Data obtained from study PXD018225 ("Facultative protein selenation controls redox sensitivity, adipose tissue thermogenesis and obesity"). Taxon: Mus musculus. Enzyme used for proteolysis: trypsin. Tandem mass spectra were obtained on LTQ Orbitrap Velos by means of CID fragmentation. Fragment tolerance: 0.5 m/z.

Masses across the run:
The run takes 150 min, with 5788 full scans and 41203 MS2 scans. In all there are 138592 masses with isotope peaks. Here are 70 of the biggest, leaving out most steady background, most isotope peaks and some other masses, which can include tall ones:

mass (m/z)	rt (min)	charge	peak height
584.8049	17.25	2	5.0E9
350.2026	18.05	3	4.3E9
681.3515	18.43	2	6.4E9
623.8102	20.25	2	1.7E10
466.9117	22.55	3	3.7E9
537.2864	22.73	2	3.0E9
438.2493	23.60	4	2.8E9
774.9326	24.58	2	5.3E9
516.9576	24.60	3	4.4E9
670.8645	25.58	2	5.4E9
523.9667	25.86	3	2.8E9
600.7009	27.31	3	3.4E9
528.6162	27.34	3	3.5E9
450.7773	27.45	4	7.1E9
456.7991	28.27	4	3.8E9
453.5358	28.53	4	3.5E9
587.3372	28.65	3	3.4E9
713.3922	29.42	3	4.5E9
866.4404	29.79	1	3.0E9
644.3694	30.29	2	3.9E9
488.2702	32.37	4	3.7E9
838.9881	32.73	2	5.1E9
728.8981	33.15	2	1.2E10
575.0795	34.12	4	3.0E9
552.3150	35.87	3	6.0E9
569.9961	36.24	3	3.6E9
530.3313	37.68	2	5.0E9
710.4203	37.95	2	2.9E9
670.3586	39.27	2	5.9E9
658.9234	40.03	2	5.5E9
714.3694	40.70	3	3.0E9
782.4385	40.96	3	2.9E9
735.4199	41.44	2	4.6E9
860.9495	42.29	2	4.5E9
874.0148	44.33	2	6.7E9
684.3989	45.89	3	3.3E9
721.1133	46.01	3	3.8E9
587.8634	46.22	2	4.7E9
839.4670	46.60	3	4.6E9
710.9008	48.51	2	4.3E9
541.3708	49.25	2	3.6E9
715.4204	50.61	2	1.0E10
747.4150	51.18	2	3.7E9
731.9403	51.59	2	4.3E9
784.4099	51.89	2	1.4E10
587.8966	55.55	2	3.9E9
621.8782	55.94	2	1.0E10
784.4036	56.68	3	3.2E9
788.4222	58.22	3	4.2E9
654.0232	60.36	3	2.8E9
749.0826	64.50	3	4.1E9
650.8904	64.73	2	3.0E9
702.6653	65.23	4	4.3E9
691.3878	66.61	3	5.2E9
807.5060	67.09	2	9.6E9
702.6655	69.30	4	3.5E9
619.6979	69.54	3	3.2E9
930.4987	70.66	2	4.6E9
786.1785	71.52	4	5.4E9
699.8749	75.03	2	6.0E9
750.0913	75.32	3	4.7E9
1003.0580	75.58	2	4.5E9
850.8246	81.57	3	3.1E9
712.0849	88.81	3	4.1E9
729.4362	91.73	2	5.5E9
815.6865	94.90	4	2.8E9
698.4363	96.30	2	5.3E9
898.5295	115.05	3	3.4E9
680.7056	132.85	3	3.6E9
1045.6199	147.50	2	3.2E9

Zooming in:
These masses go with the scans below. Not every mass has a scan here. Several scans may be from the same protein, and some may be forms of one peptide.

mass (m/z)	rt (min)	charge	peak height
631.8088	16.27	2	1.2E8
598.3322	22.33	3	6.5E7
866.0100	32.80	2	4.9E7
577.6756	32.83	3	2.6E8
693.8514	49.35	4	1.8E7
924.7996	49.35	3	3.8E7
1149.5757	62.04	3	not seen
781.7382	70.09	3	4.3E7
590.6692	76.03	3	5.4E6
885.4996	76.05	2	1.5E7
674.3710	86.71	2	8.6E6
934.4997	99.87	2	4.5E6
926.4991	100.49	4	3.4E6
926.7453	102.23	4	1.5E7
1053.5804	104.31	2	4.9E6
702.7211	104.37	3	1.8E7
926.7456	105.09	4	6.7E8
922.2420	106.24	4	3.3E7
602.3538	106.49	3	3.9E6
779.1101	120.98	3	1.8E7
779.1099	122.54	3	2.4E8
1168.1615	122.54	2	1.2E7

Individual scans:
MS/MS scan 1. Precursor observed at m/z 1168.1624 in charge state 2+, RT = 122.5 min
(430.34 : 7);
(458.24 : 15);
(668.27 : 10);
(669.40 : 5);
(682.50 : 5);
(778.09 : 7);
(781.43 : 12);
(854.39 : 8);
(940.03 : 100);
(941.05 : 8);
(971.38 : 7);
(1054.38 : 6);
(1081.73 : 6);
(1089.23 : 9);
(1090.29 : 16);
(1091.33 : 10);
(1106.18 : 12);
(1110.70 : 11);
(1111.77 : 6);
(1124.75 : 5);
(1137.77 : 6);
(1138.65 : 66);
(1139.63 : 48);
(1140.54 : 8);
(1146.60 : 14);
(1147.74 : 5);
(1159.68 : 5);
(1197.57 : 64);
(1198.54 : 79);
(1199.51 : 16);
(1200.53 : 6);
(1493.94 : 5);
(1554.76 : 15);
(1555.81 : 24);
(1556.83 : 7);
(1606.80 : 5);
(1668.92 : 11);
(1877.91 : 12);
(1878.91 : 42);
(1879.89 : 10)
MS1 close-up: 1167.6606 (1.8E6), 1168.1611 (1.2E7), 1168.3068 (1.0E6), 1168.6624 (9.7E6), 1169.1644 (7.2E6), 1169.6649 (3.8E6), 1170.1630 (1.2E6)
Fragment assignments: 1197.57 -> y10, 1554.76 -> y11 +K(tmt), 778.09 -> y11++, 1877.91 -> y14 +PLL, 940.03 -> y14++, 458.24 -> b1 +(tmt)-C(nem), 668.27 -> b3 +PL, 781.43 -> b4 +L, 1138.65 -> b5 +K(tmt), 430.34 -> a1, 1110.70 -> a5, 669.40 -> b3 13C, 1139.63 -> b5 13C
Best match: (tmt)-C(nem)PLLK(tmt)PWALTFSYGR
Reliability: 0.90
Competing matches: none close
Protein: Fructose-bisphosphate aldolase A (Aldoa, P05064)

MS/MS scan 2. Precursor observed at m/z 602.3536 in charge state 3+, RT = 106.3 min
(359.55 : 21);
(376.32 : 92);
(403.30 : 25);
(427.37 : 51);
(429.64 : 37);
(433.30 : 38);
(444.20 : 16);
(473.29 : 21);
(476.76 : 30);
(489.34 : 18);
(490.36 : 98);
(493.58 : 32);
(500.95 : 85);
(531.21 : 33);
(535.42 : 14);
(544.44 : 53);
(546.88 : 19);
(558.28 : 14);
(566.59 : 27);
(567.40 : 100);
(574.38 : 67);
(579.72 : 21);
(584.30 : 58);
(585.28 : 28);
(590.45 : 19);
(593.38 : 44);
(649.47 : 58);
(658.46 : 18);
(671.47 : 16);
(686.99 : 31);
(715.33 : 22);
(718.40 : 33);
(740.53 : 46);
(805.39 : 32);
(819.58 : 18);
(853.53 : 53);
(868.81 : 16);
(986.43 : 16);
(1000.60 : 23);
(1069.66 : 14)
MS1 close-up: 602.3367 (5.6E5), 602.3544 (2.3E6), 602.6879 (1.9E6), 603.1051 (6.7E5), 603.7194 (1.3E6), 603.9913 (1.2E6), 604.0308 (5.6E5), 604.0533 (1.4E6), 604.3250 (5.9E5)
Fragment assignments: 376.32 -> y1 +K(tmt), 433.30 -> y2 +G, 490.36 -> y3 +G, 718.40 -> y4 +C(nem), 805.39 -> y5 +S, 403.30 -> y5++, 476.76 -> y6++ +F, 740.53 -> b5, 853.53 -> b6 +L, 427.37 -> b6++, 1000.60 -> b7 +F, 500.95 -> b7++, 544.44 -> b8++ +S, 658.46 -> b9++ +C(nem), 686.99 -> b10++ +G, 715.33 -> b11++ +G, 473.29 -> y3-NH3, 1069.66 -> b8-H2O, 535.42 -> b8-H2O++, 649.47 -> b9-H2O++
Best match: (tmt)-LVQGILFSC(nem)GGK(tmt)
Reliability: 0.99
Competing matches: none close
Protein: Long-chain-fatty-acid--CoA ligase 5 (Acsl5, Q8JZR0)

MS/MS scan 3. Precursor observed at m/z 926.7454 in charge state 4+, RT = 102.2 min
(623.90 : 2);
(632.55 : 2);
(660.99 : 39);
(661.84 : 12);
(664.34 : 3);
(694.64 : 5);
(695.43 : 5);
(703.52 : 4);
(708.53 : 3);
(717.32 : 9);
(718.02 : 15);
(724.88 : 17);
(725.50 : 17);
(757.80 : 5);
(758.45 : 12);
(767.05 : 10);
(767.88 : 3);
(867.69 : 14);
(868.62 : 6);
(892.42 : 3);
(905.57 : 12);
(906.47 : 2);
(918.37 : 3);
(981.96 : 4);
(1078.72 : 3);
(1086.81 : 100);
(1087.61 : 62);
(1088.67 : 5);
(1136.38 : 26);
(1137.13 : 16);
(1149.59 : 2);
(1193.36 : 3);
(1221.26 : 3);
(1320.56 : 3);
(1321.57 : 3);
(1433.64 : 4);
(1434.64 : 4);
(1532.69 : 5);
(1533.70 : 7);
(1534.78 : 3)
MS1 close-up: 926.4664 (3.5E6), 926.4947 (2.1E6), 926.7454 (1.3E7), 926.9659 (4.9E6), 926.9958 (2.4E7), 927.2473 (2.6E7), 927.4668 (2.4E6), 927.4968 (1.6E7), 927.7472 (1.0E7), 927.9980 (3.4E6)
Fragment assignments: 867.69 -> y13++, 1086.81 -> y17++, 724.88 -> y17+++, 1136.38 -> y18++ +V, 1221.26 -> y20++ +GI, 664.34 -> b4, 892.42 -> b5 +C(nem), 1320.56 -> b9, 660.99 -> b9++, 1433.64 -> b10 +I, 717.32 -> b10++, 1532.69 -> b11 +V, 767.05 -> b11++, 1321.57 -> b9 13C, 1434.64 -> b10 13C
Best match: (tmt)-YASIC(nem)QQN(deam)GIVPIVEPEILPDGDHDLK(tmt)R
Reliability: 0.40
Competing matches: (tmt)-YASIC(nem)Q(deam)QNGIVPIVEPEILPDGDHDLK(tmt)R - 0.25; (tmt)-YASIC(nem)QQ(deam)NGIVPIVEPEILPDGDHDLK(tmt)R - 0.25
The doubt is over which residue is modified.
Protein: Fructose-bisphosphate aldolase A (Aldoa, P05064) (or a close relative)

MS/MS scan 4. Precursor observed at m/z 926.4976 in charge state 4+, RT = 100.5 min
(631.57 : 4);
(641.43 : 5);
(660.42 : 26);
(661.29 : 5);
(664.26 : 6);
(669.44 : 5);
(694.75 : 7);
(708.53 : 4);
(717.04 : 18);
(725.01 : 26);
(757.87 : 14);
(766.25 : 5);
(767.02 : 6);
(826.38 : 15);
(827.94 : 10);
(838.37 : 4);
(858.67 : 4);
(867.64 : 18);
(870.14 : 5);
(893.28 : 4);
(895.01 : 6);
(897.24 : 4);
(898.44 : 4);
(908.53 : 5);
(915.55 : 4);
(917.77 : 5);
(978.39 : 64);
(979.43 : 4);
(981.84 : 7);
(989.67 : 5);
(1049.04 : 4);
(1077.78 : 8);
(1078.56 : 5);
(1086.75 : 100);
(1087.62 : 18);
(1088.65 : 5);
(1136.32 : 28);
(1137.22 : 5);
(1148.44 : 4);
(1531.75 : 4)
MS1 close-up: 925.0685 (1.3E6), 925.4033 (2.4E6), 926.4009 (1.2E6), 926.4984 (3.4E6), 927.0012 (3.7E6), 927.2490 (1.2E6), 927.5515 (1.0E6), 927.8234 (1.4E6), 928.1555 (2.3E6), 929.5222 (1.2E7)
Fragment assignments: 641.43 -> y9++, 867.64 -> y13++, 981.84 -> y15++ +VE, 1086.75 -> y17++ +PI, 725.01 -> y17+++, 1136.32 -> y18++ +V, 757.87 -> y18+++, 664.26 -> b4, 1148.44 -> b7 +C(nem)QQ, 660.42 -> b9++ +NG, 717.04 -> b10++ +I, 1531.75 -> b11 +V, 1077.78 -> y17-H2O++
Best match: (tmt)-YASIC(nem)QQNGIVPIVEPEILPDGDHDLK(tmt)R
Reliability: 0.90
Competing matches: none close
Protein: Fructose-bisphosphate aldolase A (Aldoa, P05064) (or a close relative)

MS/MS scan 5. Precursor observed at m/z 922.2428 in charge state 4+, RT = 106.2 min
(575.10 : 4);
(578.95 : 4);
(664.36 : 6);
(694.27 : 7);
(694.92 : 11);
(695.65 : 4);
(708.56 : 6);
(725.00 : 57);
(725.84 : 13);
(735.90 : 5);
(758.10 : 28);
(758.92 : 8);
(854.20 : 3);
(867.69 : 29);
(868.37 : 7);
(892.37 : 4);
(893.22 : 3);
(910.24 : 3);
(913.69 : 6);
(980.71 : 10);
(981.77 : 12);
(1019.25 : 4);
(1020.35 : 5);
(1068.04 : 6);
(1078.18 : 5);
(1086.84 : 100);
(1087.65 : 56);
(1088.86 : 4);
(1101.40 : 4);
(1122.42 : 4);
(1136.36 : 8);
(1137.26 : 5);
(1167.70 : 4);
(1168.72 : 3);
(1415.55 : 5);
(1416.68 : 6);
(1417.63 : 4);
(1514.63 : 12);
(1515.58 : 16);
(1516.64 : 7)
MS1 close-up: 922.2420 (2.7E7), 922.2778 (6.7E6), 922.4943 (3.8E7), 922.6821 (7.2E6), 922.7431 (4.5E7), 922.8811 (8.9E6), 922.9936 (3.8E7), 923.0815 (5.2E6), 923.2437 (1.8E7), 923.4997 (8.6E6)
Fragment assignments: 867.69 -> y13++, 981.77 -> y15++ +VE, 1086.84 -> y17++ +PI, 725.00 -> y17+++, 1136.36 -> y18++ +V, 664.36 -> b4, 892.37 -> b5 +C(nem), 1020.35 -> b6 +Q, 1415.55 -> b10, 1514.63 -> b11 +V, 758.10 -> y18+++ or b11++
Best match: (tmt)-YASIC(nem)QQN(-nh3)GIVPIVEPEILPDGDHDLK(tmt)R
Reliability: 0.30
Competing matches: anything else - 0.70
Protein: Fructose-bisphosphate aldolase A (Aldoa, P05064) (or a close relative), if the peptide is right

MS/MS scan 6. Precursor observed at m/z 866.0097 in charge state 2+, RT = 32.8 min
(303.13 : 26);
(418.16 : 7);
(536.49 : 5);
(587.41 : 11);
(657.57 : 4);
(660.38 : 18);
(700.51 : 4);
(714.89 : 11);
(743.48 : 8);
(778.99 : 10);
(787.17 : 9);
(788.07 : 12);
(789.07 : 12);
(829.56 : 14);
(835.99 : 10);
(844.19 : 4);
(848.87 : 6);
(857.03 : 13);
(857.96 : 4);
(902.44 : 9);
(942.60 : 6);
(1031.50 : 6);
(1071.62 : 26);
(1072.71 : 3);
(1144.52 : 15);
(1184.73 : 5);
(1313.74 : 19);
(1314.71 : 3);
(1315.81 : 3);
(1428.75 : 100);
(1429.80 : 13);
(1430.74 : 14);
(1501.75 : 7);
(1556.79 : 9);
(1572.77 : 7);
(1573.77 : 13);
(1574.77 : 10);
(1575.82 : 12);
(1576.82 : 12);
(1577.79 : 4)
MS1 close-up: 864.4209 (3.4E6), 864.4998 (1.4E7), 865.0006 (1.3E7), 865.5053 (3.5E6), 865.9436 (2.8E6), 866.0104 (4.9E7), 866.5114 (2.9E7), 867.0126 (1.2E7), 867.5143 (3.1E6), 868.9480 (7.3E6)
Fragment assignments: 303.13 -> y3 +GAR, 418.16 -> y4 +D, 660.38 -> y6 +LE, 902.44 -> y8 +LE, 1031.50 -> y9 +E, 1144.52 -> y10 +L, 587.41 -> b1 +(tmt)-K(tmt), 700.51 -> b2 +L, 829.56 -> b3 +E, 942.60 -> b4 +L, 1071.62 -> b5 +E, 536.49 -> b5++, 1184.73 -> b6 +L, 1313.74 -> b7 +E, 657.57 -> b7++, 1428.75 -> b8 +D, 714.89 -> b8++, 743.48 -> b9++ +G, 1556.79 -> b10 +A, 778.99 -> b10++, 857.03 -> parent-H2O++, 1072.71 -> b5 13C, 1314.71 -> b7 13C, 1429.80 -> b8 13C
Best match: (tmt)-K(tmt)LELELEDGAR
Reliability: 0.99
Competing matches: none close
Protein: ATP synthase subunit C lysine N-methyltransferase (Atpsckmt, Q9D1Z3)

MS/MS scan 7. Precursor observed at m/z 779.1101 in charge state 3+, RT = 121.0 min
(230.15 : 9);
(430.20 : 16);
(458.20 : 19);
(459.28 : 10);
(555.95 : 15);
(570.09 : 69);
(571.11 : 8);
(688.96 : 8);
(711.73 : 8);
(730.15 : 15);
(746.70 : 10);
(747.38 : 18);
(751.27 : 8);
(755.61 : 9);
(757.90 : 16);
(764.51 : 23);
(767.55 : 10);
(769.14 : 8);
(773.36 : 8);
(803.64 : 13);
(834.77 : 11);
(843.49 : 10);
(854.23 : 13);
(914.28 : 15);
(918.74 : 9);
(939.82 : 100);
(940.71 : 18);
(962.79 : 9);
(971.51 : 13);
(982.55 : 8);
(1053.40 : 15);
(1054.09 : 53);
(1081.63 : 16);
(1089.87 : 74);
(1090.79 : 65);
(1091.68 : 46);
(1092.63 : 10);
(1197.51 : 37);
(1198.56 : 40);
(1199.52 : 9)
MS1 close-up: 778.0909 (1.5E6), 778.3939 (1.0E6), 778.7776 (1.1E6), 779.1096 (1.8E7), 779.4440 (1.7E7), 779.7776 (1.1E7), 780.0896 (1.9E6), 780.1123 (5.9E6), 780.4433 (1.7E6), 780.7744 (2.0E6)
Same neutral mass as scan 1, in a different charge state, but 2 min earlier. Recurring here: scan 1's b1, y10 and y14++.
Fragment assignments: 730.15 -> y6, 843.49 -> y7 +L, 914.28 -> y8 +A, 1197.51 -> y10 +PW, 834.77 -> y12++ +LK(tmt), 939.82 -> y14++ +PL, 458.20 -> b1 +(tmt)-C(nem), 570.09 -> b5++, 711.73 -> b7++ +PW, 747.38 -> b8++ +A, 803.64 -> b9++ +L, 854.23 -> b10++ +T, 971.51 -> b12++ +FS, 918.74 -> b11-H2O++, 430.20 -> a1, 773.36 -> parent-H2O+++
Best match: (tmt)-C(nem)PLLK(tmt)PWALTFSYGR
Reliability: 0.99
Competing matches: none close
Protein: Fructose-bisphosphate aldolase A (Aldoa, P05064)

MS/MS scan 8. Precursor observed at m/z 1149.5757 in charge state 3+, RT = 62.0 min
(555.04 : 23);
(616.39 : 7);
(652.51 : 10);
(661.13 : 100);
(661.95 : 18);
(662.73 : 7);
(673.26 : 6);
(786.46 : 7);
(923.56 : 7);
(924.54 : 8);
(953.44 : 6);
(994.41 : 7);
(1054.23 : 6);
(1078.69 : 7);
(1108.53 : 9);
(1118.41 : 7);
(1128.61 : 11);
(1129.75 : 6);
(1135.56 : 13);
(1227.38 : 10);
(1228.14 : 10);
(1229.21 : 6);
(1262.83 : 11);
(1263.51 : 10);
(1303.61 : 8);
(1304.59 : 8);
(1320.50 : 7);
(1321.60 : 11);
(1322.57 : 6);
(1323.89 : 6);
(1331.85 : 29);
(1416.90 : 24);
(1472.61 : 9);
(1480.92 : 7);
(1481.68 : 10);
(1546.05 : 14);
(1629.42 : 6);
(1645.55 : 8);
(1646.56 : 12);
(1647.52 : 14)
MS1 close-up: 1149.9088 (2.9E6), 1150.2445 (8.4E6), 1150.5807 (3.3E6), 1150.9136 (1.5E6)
Fragment assignments: 1108.53 -> y8, 555.04 -> y8++, 661.13 -> y10++ +PD, 1227.38 -> y21++, 1262.83 -> y22++ +A, 616.39 -> b3 +(tmt)-QEE, 673.26 -> b4 +G, 786.46 -> b5 +L, 923.56 -> b6 +H, 994.41 -> b7 +A, 1303.61 -> y10-NH3, 1135.56 -> b9-NH3, 1304.59 -> y10-NH3 13C
Best match: (tmt)-QEEGLHAGTMLTTLTAQDPDRYMQQNIR
Reliability: 0.90
Competing matches: none close
Protein: Cadherin-2 (Cdh2, P15116)

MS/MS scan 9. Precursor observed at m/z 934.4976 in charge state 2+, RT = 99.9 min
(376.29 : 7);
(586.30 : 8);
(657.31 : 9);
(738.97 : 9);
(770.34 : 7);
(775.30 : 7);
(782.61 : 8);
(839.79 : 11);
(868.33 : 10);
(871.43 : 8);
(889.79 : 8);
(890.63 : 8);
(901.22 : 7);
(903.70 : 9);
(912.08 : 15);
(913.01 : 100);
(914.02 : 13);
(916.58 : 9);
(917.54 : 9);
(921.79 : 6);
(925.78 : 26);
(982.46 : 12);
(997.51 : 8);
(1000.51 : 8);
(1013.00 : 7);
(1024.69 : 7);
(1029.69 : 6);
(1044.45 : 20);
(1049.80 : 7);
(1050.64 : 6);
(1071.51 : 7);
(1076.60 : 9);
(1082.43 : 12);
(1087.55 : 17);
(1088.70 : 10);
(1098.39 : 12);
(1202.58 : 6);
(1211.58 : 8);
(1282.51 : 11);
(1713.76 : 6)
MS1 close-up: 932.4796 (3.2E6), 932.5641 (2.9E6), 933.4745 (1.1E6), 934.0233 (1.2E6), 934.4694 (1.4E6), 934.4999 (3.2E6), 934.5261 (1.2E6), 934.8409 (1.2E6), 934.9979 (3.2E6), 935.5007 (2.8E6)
Fragment assignments: 868.33 -> y7, 997.51 -> y8 +E, 1098.39 -> y9 +T, 1211.58 -> y10 +L, 1282.51 -> y11 +A, 586.30 -> b3 +(tmt)-DLQ, 657.31 -> b4 +A, 770.34 -> b5 +L, 871.43 -> b6 +T, 1000.51 -> b7 +E, 1071.51 -> b8 +A, 1202.58 -> b9 +M, 982.46 -> b7-H2O
Best match: (tmt)-DLQALTEAMYTNLR
Reliability: 0.99
Competing matches: none close
Protein: Prostacyclin synthase (Ptgis, O35074)

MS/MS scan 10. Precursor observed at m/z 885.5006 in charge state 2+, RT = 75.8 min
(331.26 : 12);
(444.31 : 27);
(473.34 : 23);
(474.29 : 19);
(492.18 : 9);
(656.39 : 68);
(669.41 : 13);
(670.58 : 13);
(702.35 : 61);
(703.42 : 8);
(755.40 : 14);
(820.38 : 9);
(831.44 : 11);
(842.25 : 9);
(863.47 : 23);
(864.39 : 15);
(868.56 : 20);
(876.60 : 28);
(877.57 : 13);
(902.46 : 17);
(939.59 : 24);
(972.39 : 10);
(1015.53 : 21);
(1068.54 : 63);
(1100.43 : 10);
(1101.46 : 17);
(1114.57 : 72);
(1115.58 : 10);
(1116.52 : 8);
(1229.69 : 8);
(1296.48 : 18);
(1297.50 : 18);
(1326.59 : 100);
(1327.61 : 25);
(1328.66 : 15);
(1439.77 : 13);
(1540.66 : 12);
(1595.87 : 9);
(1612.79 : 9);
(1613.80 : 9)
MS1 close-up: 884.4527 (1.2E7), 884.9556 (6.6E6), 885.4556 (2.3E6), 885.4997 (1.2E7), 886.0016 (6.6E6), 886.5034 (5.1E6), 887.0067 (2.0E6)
Fragment assignments: 492.18 -> y4, 702.35 -> y6 +PL, 831.44 -> y7 +E, 902.46 -> y8 +A, 1015.53 -> y9 +L, 1114.57 -> y10 +V, 1229.69 -> y11 +D, 1326.59 -> y12 +P, 1439.77 -> y13 +L, 331.26 -> b1 +(tmt)-T, 444.31 -> b2 +L, 656.39 -> b4 +PD, 755.40 -> b5 +V, 868.56 -> b6 +L, 939.59 -> b7 +A, 1068.54 -> b8 +E, 1595.87 -> b13, 876.60 -> parent-H2O++, 703.42 -> y6 13C, 1115.58 -> y10 13C, 1327.61 -> y12 13C
Best match: (tmt)-TLPDVLAEPLSTER
Reliability: 0.99
Competing matches: none close
Protein: Cobalamin trafficking protein CblD (Mmadhc, Q99LS1)

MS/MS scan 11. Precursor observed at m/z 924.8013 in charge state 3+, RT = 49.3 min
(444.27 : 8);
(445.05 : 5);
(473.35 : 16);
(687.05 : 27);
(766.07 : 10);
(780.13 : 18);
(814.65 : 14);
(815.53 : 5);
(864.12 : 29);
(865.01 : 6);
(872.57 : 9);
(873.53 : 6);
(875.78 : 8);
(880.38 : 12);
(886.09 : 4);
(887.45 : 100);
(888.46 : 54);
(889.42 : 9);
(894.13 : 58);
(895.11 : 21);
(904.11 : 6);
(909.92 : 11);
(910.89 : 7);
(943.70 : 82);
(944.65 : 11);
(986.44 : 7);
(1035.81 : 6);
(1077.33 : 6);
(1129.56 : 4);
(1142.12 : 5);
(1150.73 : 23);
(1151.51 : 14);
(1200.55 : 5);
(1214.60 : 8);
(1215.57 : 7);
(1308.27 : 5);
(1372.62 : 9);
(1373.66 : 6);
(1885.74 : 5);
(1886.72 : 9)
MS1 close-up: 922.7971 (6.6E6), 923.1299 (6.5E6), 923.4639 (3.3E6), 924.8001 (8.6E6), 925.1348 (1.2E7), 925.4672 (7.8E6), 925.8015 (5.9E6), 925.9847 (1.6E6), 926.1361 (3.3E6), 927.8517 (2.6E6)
Fragment assignments: 473.35 -> y2 +PK(tmt), 887.45 -> y6, 444.27 -> y6++, 986.44 -> y7 +V, 1214.60 -> y8 +C(nem), 872.57 -> b5, 1129.56 -> b7 +QE, 1200.55 -> b8 +A, 1372.62 -> b10 +GD, 687.05 -> b10++, 780.13 -> b11++ +W, 894.13 -> b12++ +C(nem), 1885.74 -> b13 +V, 943.70 -> b13++, 1150.73 -> b17++, 873.53 -> b5 13C, 888.46 -> y6 13C, 1215.57 -> y8 13C, 1373.66 -> b10 13C
Best match: (tmt)-HYQTIQEAGDWC(nem)VPSTEPK(tmt)
Reliability: 0.99
Competing matches: none close
Protein: [Pyruvate dehydrogenase (acetyl-transferring)] kinase isozyme 2, mitochondrial (Pdk2, Q9JK42)

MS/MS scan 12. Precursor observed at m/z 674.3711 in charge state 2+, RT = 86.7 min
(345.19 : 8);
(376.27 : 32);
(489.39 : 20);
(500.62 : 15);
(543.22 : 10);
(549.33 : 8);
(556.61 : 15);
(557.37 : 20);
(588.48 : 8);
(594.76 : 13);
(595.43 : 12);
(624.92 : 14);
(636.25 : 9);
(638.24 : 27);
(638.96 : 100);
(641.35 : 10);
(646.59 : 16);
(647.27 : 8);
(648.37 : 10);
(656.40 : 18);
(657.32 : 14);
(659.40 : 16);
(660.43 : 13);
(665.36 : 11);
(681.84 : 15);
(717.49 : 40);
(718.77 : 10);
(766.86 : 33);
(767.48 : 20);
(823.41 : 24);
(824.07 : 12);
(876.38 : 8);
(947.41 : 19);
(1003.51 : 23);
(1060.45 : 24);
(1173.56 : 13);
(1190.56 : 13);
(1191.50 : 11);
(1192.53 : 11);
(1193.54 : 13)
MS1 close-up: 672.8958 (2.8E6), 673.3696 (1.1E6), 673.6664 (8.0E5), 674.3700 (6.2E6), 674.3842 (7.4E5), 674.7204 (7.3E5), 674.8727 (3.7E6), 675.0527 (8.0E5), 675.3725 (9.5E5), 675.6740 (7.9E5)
Fragment assignments: 1003.51 -> y8, 345.19 -> b1 +(tmt)-D, 549.33 -> b3 +GF, 648.37 -> b4 +V, 876.38 -> b5 +C(nem), 947.41 -> b6 +A, 1060.45 -> b7 +L, 1173.56 -> b8 +L, 665.36 -> parent-H2O++
Best match: (tmt)-DGFVC(nem)ALLR
Reliability: 0.90
Competing matches: none close
Protein: Protein THEM6 (Them6, Q80ZW2)

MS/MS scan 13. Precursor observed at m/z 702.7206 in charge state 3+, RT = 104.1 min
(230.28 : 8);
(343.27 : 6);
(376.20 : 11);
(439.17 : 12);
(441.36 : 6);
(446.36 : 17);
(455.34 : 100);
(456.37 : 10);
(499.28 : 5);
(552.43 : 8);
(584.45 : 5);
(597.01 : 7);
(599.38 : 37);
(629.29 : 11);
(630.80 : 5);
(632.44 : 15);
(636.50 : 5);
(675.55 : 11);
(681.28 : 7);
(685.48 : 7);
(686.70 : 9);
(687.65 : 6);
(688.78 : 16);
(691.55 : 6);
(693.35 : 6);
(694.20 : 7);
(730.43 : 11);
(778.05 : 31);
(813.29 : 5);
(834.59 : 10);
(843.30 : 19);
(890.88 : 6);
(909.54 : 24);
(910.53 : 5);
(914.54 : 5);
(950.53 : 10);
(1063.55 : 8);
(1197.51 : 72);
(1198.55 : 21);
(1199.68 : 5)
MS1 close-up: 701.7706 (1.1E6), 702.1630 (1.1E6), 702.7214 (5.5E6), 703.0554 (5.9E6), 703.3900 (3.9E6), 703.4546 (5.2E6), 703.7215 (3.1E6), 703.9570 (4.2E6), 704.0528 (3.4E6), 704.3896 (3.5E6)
Against scan 7, the neutral mass is about 229.17 Da lighter. The peaks in common include scan 7's y6, y7, y8, y10 and y12++. Moved by the same mass, divided by the ion's charge: that scan's b5++ to 455.34, b7++ to 597.01, b8++ to 632.44, b9++ to 688.78.
Fragment assignments: 629.29 -> y5, 730.43 -> y6 +T, 843.30 -> y7 +L, 914.54 -> y8 +A, 1197.51 -> y10 +PW, 599.38 -> y10++, 778.05 -> y11++ +K(tmt), 834.59 -> y12++ +L, 890.88 -> y13++ +L, 439.17 -> b3 +C(nem)PL, 552.43 -> b4 +L, 909.54 -> b5 +K(tmt), 455.34 -> b5++, 597.01 -> b7++ +PW, 632.44 -> b8++ +A, 688.78 -> b9++ +L, 813.29 -> b11++ +TF, 910.53 -> b5 13C, 1198.55 -> y10 13C
Best match: C(nem)PLLK(tmt)PWALTFSYGR
Reliability: 0.99
Competing matches: none close
Protein: Fructose-bisphosphate aldolase A (Aldoa, P05064)

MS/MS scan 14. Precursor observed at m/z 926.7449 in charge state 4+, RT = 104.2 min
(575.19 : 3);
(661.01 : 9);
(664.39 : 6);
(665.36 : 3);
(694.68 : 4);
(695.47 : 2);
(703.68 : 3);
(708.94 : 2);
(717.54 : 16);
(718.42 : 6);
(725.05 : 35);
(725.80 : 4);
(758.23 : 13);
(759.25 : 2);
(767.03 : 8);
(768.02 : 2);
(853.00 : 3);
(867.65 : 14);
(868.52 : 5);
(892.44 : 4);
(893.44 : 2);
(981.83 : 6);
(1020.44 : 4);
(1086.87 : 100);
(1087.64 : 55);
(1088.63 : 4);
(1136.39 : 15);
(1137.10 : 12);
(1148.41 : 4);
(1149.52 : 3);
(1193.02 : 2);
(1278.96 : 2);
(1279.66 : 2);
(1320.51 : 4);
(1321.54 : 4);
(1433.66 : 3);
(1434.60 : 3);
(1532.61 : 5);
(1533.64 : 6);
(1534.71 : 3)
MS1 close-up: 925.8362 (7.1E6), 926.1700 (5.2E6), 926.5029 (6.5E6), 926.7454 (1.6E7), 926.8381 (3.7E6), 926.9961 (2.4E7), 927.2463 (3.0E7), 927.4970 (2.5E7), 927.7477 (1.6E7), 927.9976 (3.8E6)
Against scan 4, this peptide measures about 0.99 Da heavier. Shared peaks include scan 4's b4, b7, b10++, y13++, y17++, y17+++ and y18++.
Fragment assignments: 867.65 -> y13++, 1086.87 -> y17++, 725.05 -> y17+++, 1136.39 -> y18++ +V, 1278.96 -> y21++ +N(deam)GI, 664.39 -> b4, 892.44 -> b5 +C(nem), 1020.44 -> b6 +Q, 1148.41 -> b7 +Q, 1320.51 -> b9 +N(deam)G, 661.01 -> b9++, 1433.66 -> b10 +I, 717.54 -> b10++, 1532.61 -> b11 +V, 758.23 -> y18+++ or b11-H2O++, 665.36 -> b4 13C, 893.44 -> b5 13C, 1149.52 -> b7 13C, 1321.54 -> b9 13C, 1434.60 -> b10 13C
Best match: (tmt)-YASIC(nem)QQN(deam)GIVPIVEPEILPDGDHDLK(tmt)R
Reliability: 0.60
Competing matches: (tmt)-YASIC(nem)QQ(deam)NGIVPIVEPEILPDGDHDLK(tmt)R - 0.20; anything else - 0.20
The doubt is over which residue is modified.
Protein: Fructose-bisphosphate aldolase A (Aldoa, P05064) (or a close relative), if the peptide is right

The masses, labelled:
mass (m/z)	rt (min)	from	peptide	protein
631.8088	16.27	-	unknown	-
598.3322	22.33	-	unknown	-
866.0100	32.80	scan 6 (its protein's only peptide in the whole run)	(tmt)-K(tmt)LELELEDGAR	Atpsckmt (rests on one peptide)
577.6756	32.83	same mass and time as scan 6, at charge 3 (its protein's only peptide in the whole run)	(tmt)-K(tmt)LELELEDGAR	Atpsckmt (rests on one peptide)
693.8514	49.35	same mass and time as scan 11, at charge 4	(tmt)-HYQTIQEAGDWC(nem)VPSTEPK(tmt)	Pdk2
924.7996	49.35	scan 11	(tmt)-HYQTIQEAGDWC(nem)VPSTEPK(tmt)	Pdk2
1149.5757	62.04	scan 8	(tmt)-QEEGLHAGTMLTTLTAQDPDRYMQQNIR	Cdh2
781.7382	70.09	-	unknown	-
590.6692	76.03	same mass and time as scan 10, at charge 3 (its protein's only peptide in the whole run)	(tmt)-TLPDVLAEPLSTER	Mmadhc (rests on one peptide)
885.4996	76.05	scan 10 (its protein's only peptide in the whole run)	(tmt)-TLPDVLAEPLSTER	Mmadhc (rests on one peptide)
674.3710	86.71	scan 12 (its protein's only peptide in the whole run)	(tmt)-DGFVC(nem)ALLR	Them6 (rests on one peptide)
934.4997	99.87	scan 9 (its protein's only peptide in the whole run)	(tmt)-DLQALTEAMYTNLR	Ptgis (rests on one peptide)
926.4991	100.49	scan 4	(tmt)-YASIC(nem)QQNGIVPIVEPEILPDGDHDLK(tmt)R	Aldoa (or a close relative)
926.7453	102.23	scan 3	(tmt)-YASIC(nem)QQN(deam)GIVPIVEPEILPDGDHDLK(tmt)R (site uncertain)	Aldoa (or a close relative)
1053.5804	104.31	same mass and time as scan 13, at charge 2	C(nem)PLLK(tmt)PWALTFSYGR	Aldoa
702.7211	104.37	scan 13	C(nem)PLLK(tmt)PWALTFSYGR	Aldoa
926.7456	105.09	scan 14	(tmt)-YASIC(nem)QQN(deam)GIVPIVEPEILPDGDHDLK(tmt)R (uncertain)	Aldoa (or a close relative), if the peptide is right
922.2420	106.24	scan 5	(tmt)-YASIC(nem)QQN(-nh3)GIVPIVEPEILPDGDHDLK(tmt)R (only a guess)	Aldoa (or a close relative), if the peptide is right
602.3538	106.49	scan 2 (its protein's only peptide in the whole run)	(tmt)-LVQGILFSC(nem)GGK(tmt)	Acsl5 (rests on one peptide)
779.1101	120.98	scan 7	(tmt)-C(nem)PLLK(tmt)PWALTFSYGR	Aldoa
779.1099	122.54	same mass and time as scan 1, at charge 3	(tmt)-C(nem)PLLK(tmt)PWALTFSYGR	Aldoa
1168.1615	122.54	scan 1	(tmt)-C(nem)PLLK(tmt)PWALTFSYGR	Aldoa

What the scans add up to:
- Scans 1, 3, 4, 7 and 13: 2 peptides of Fructose-bisphosphate aldolase A (Aldoa, P05064). These scans cover residues 174-201 and 290-304 of its 364 residues. 1 of the peptides could also come from a close relative. Scans 5 and 14 may belong here too.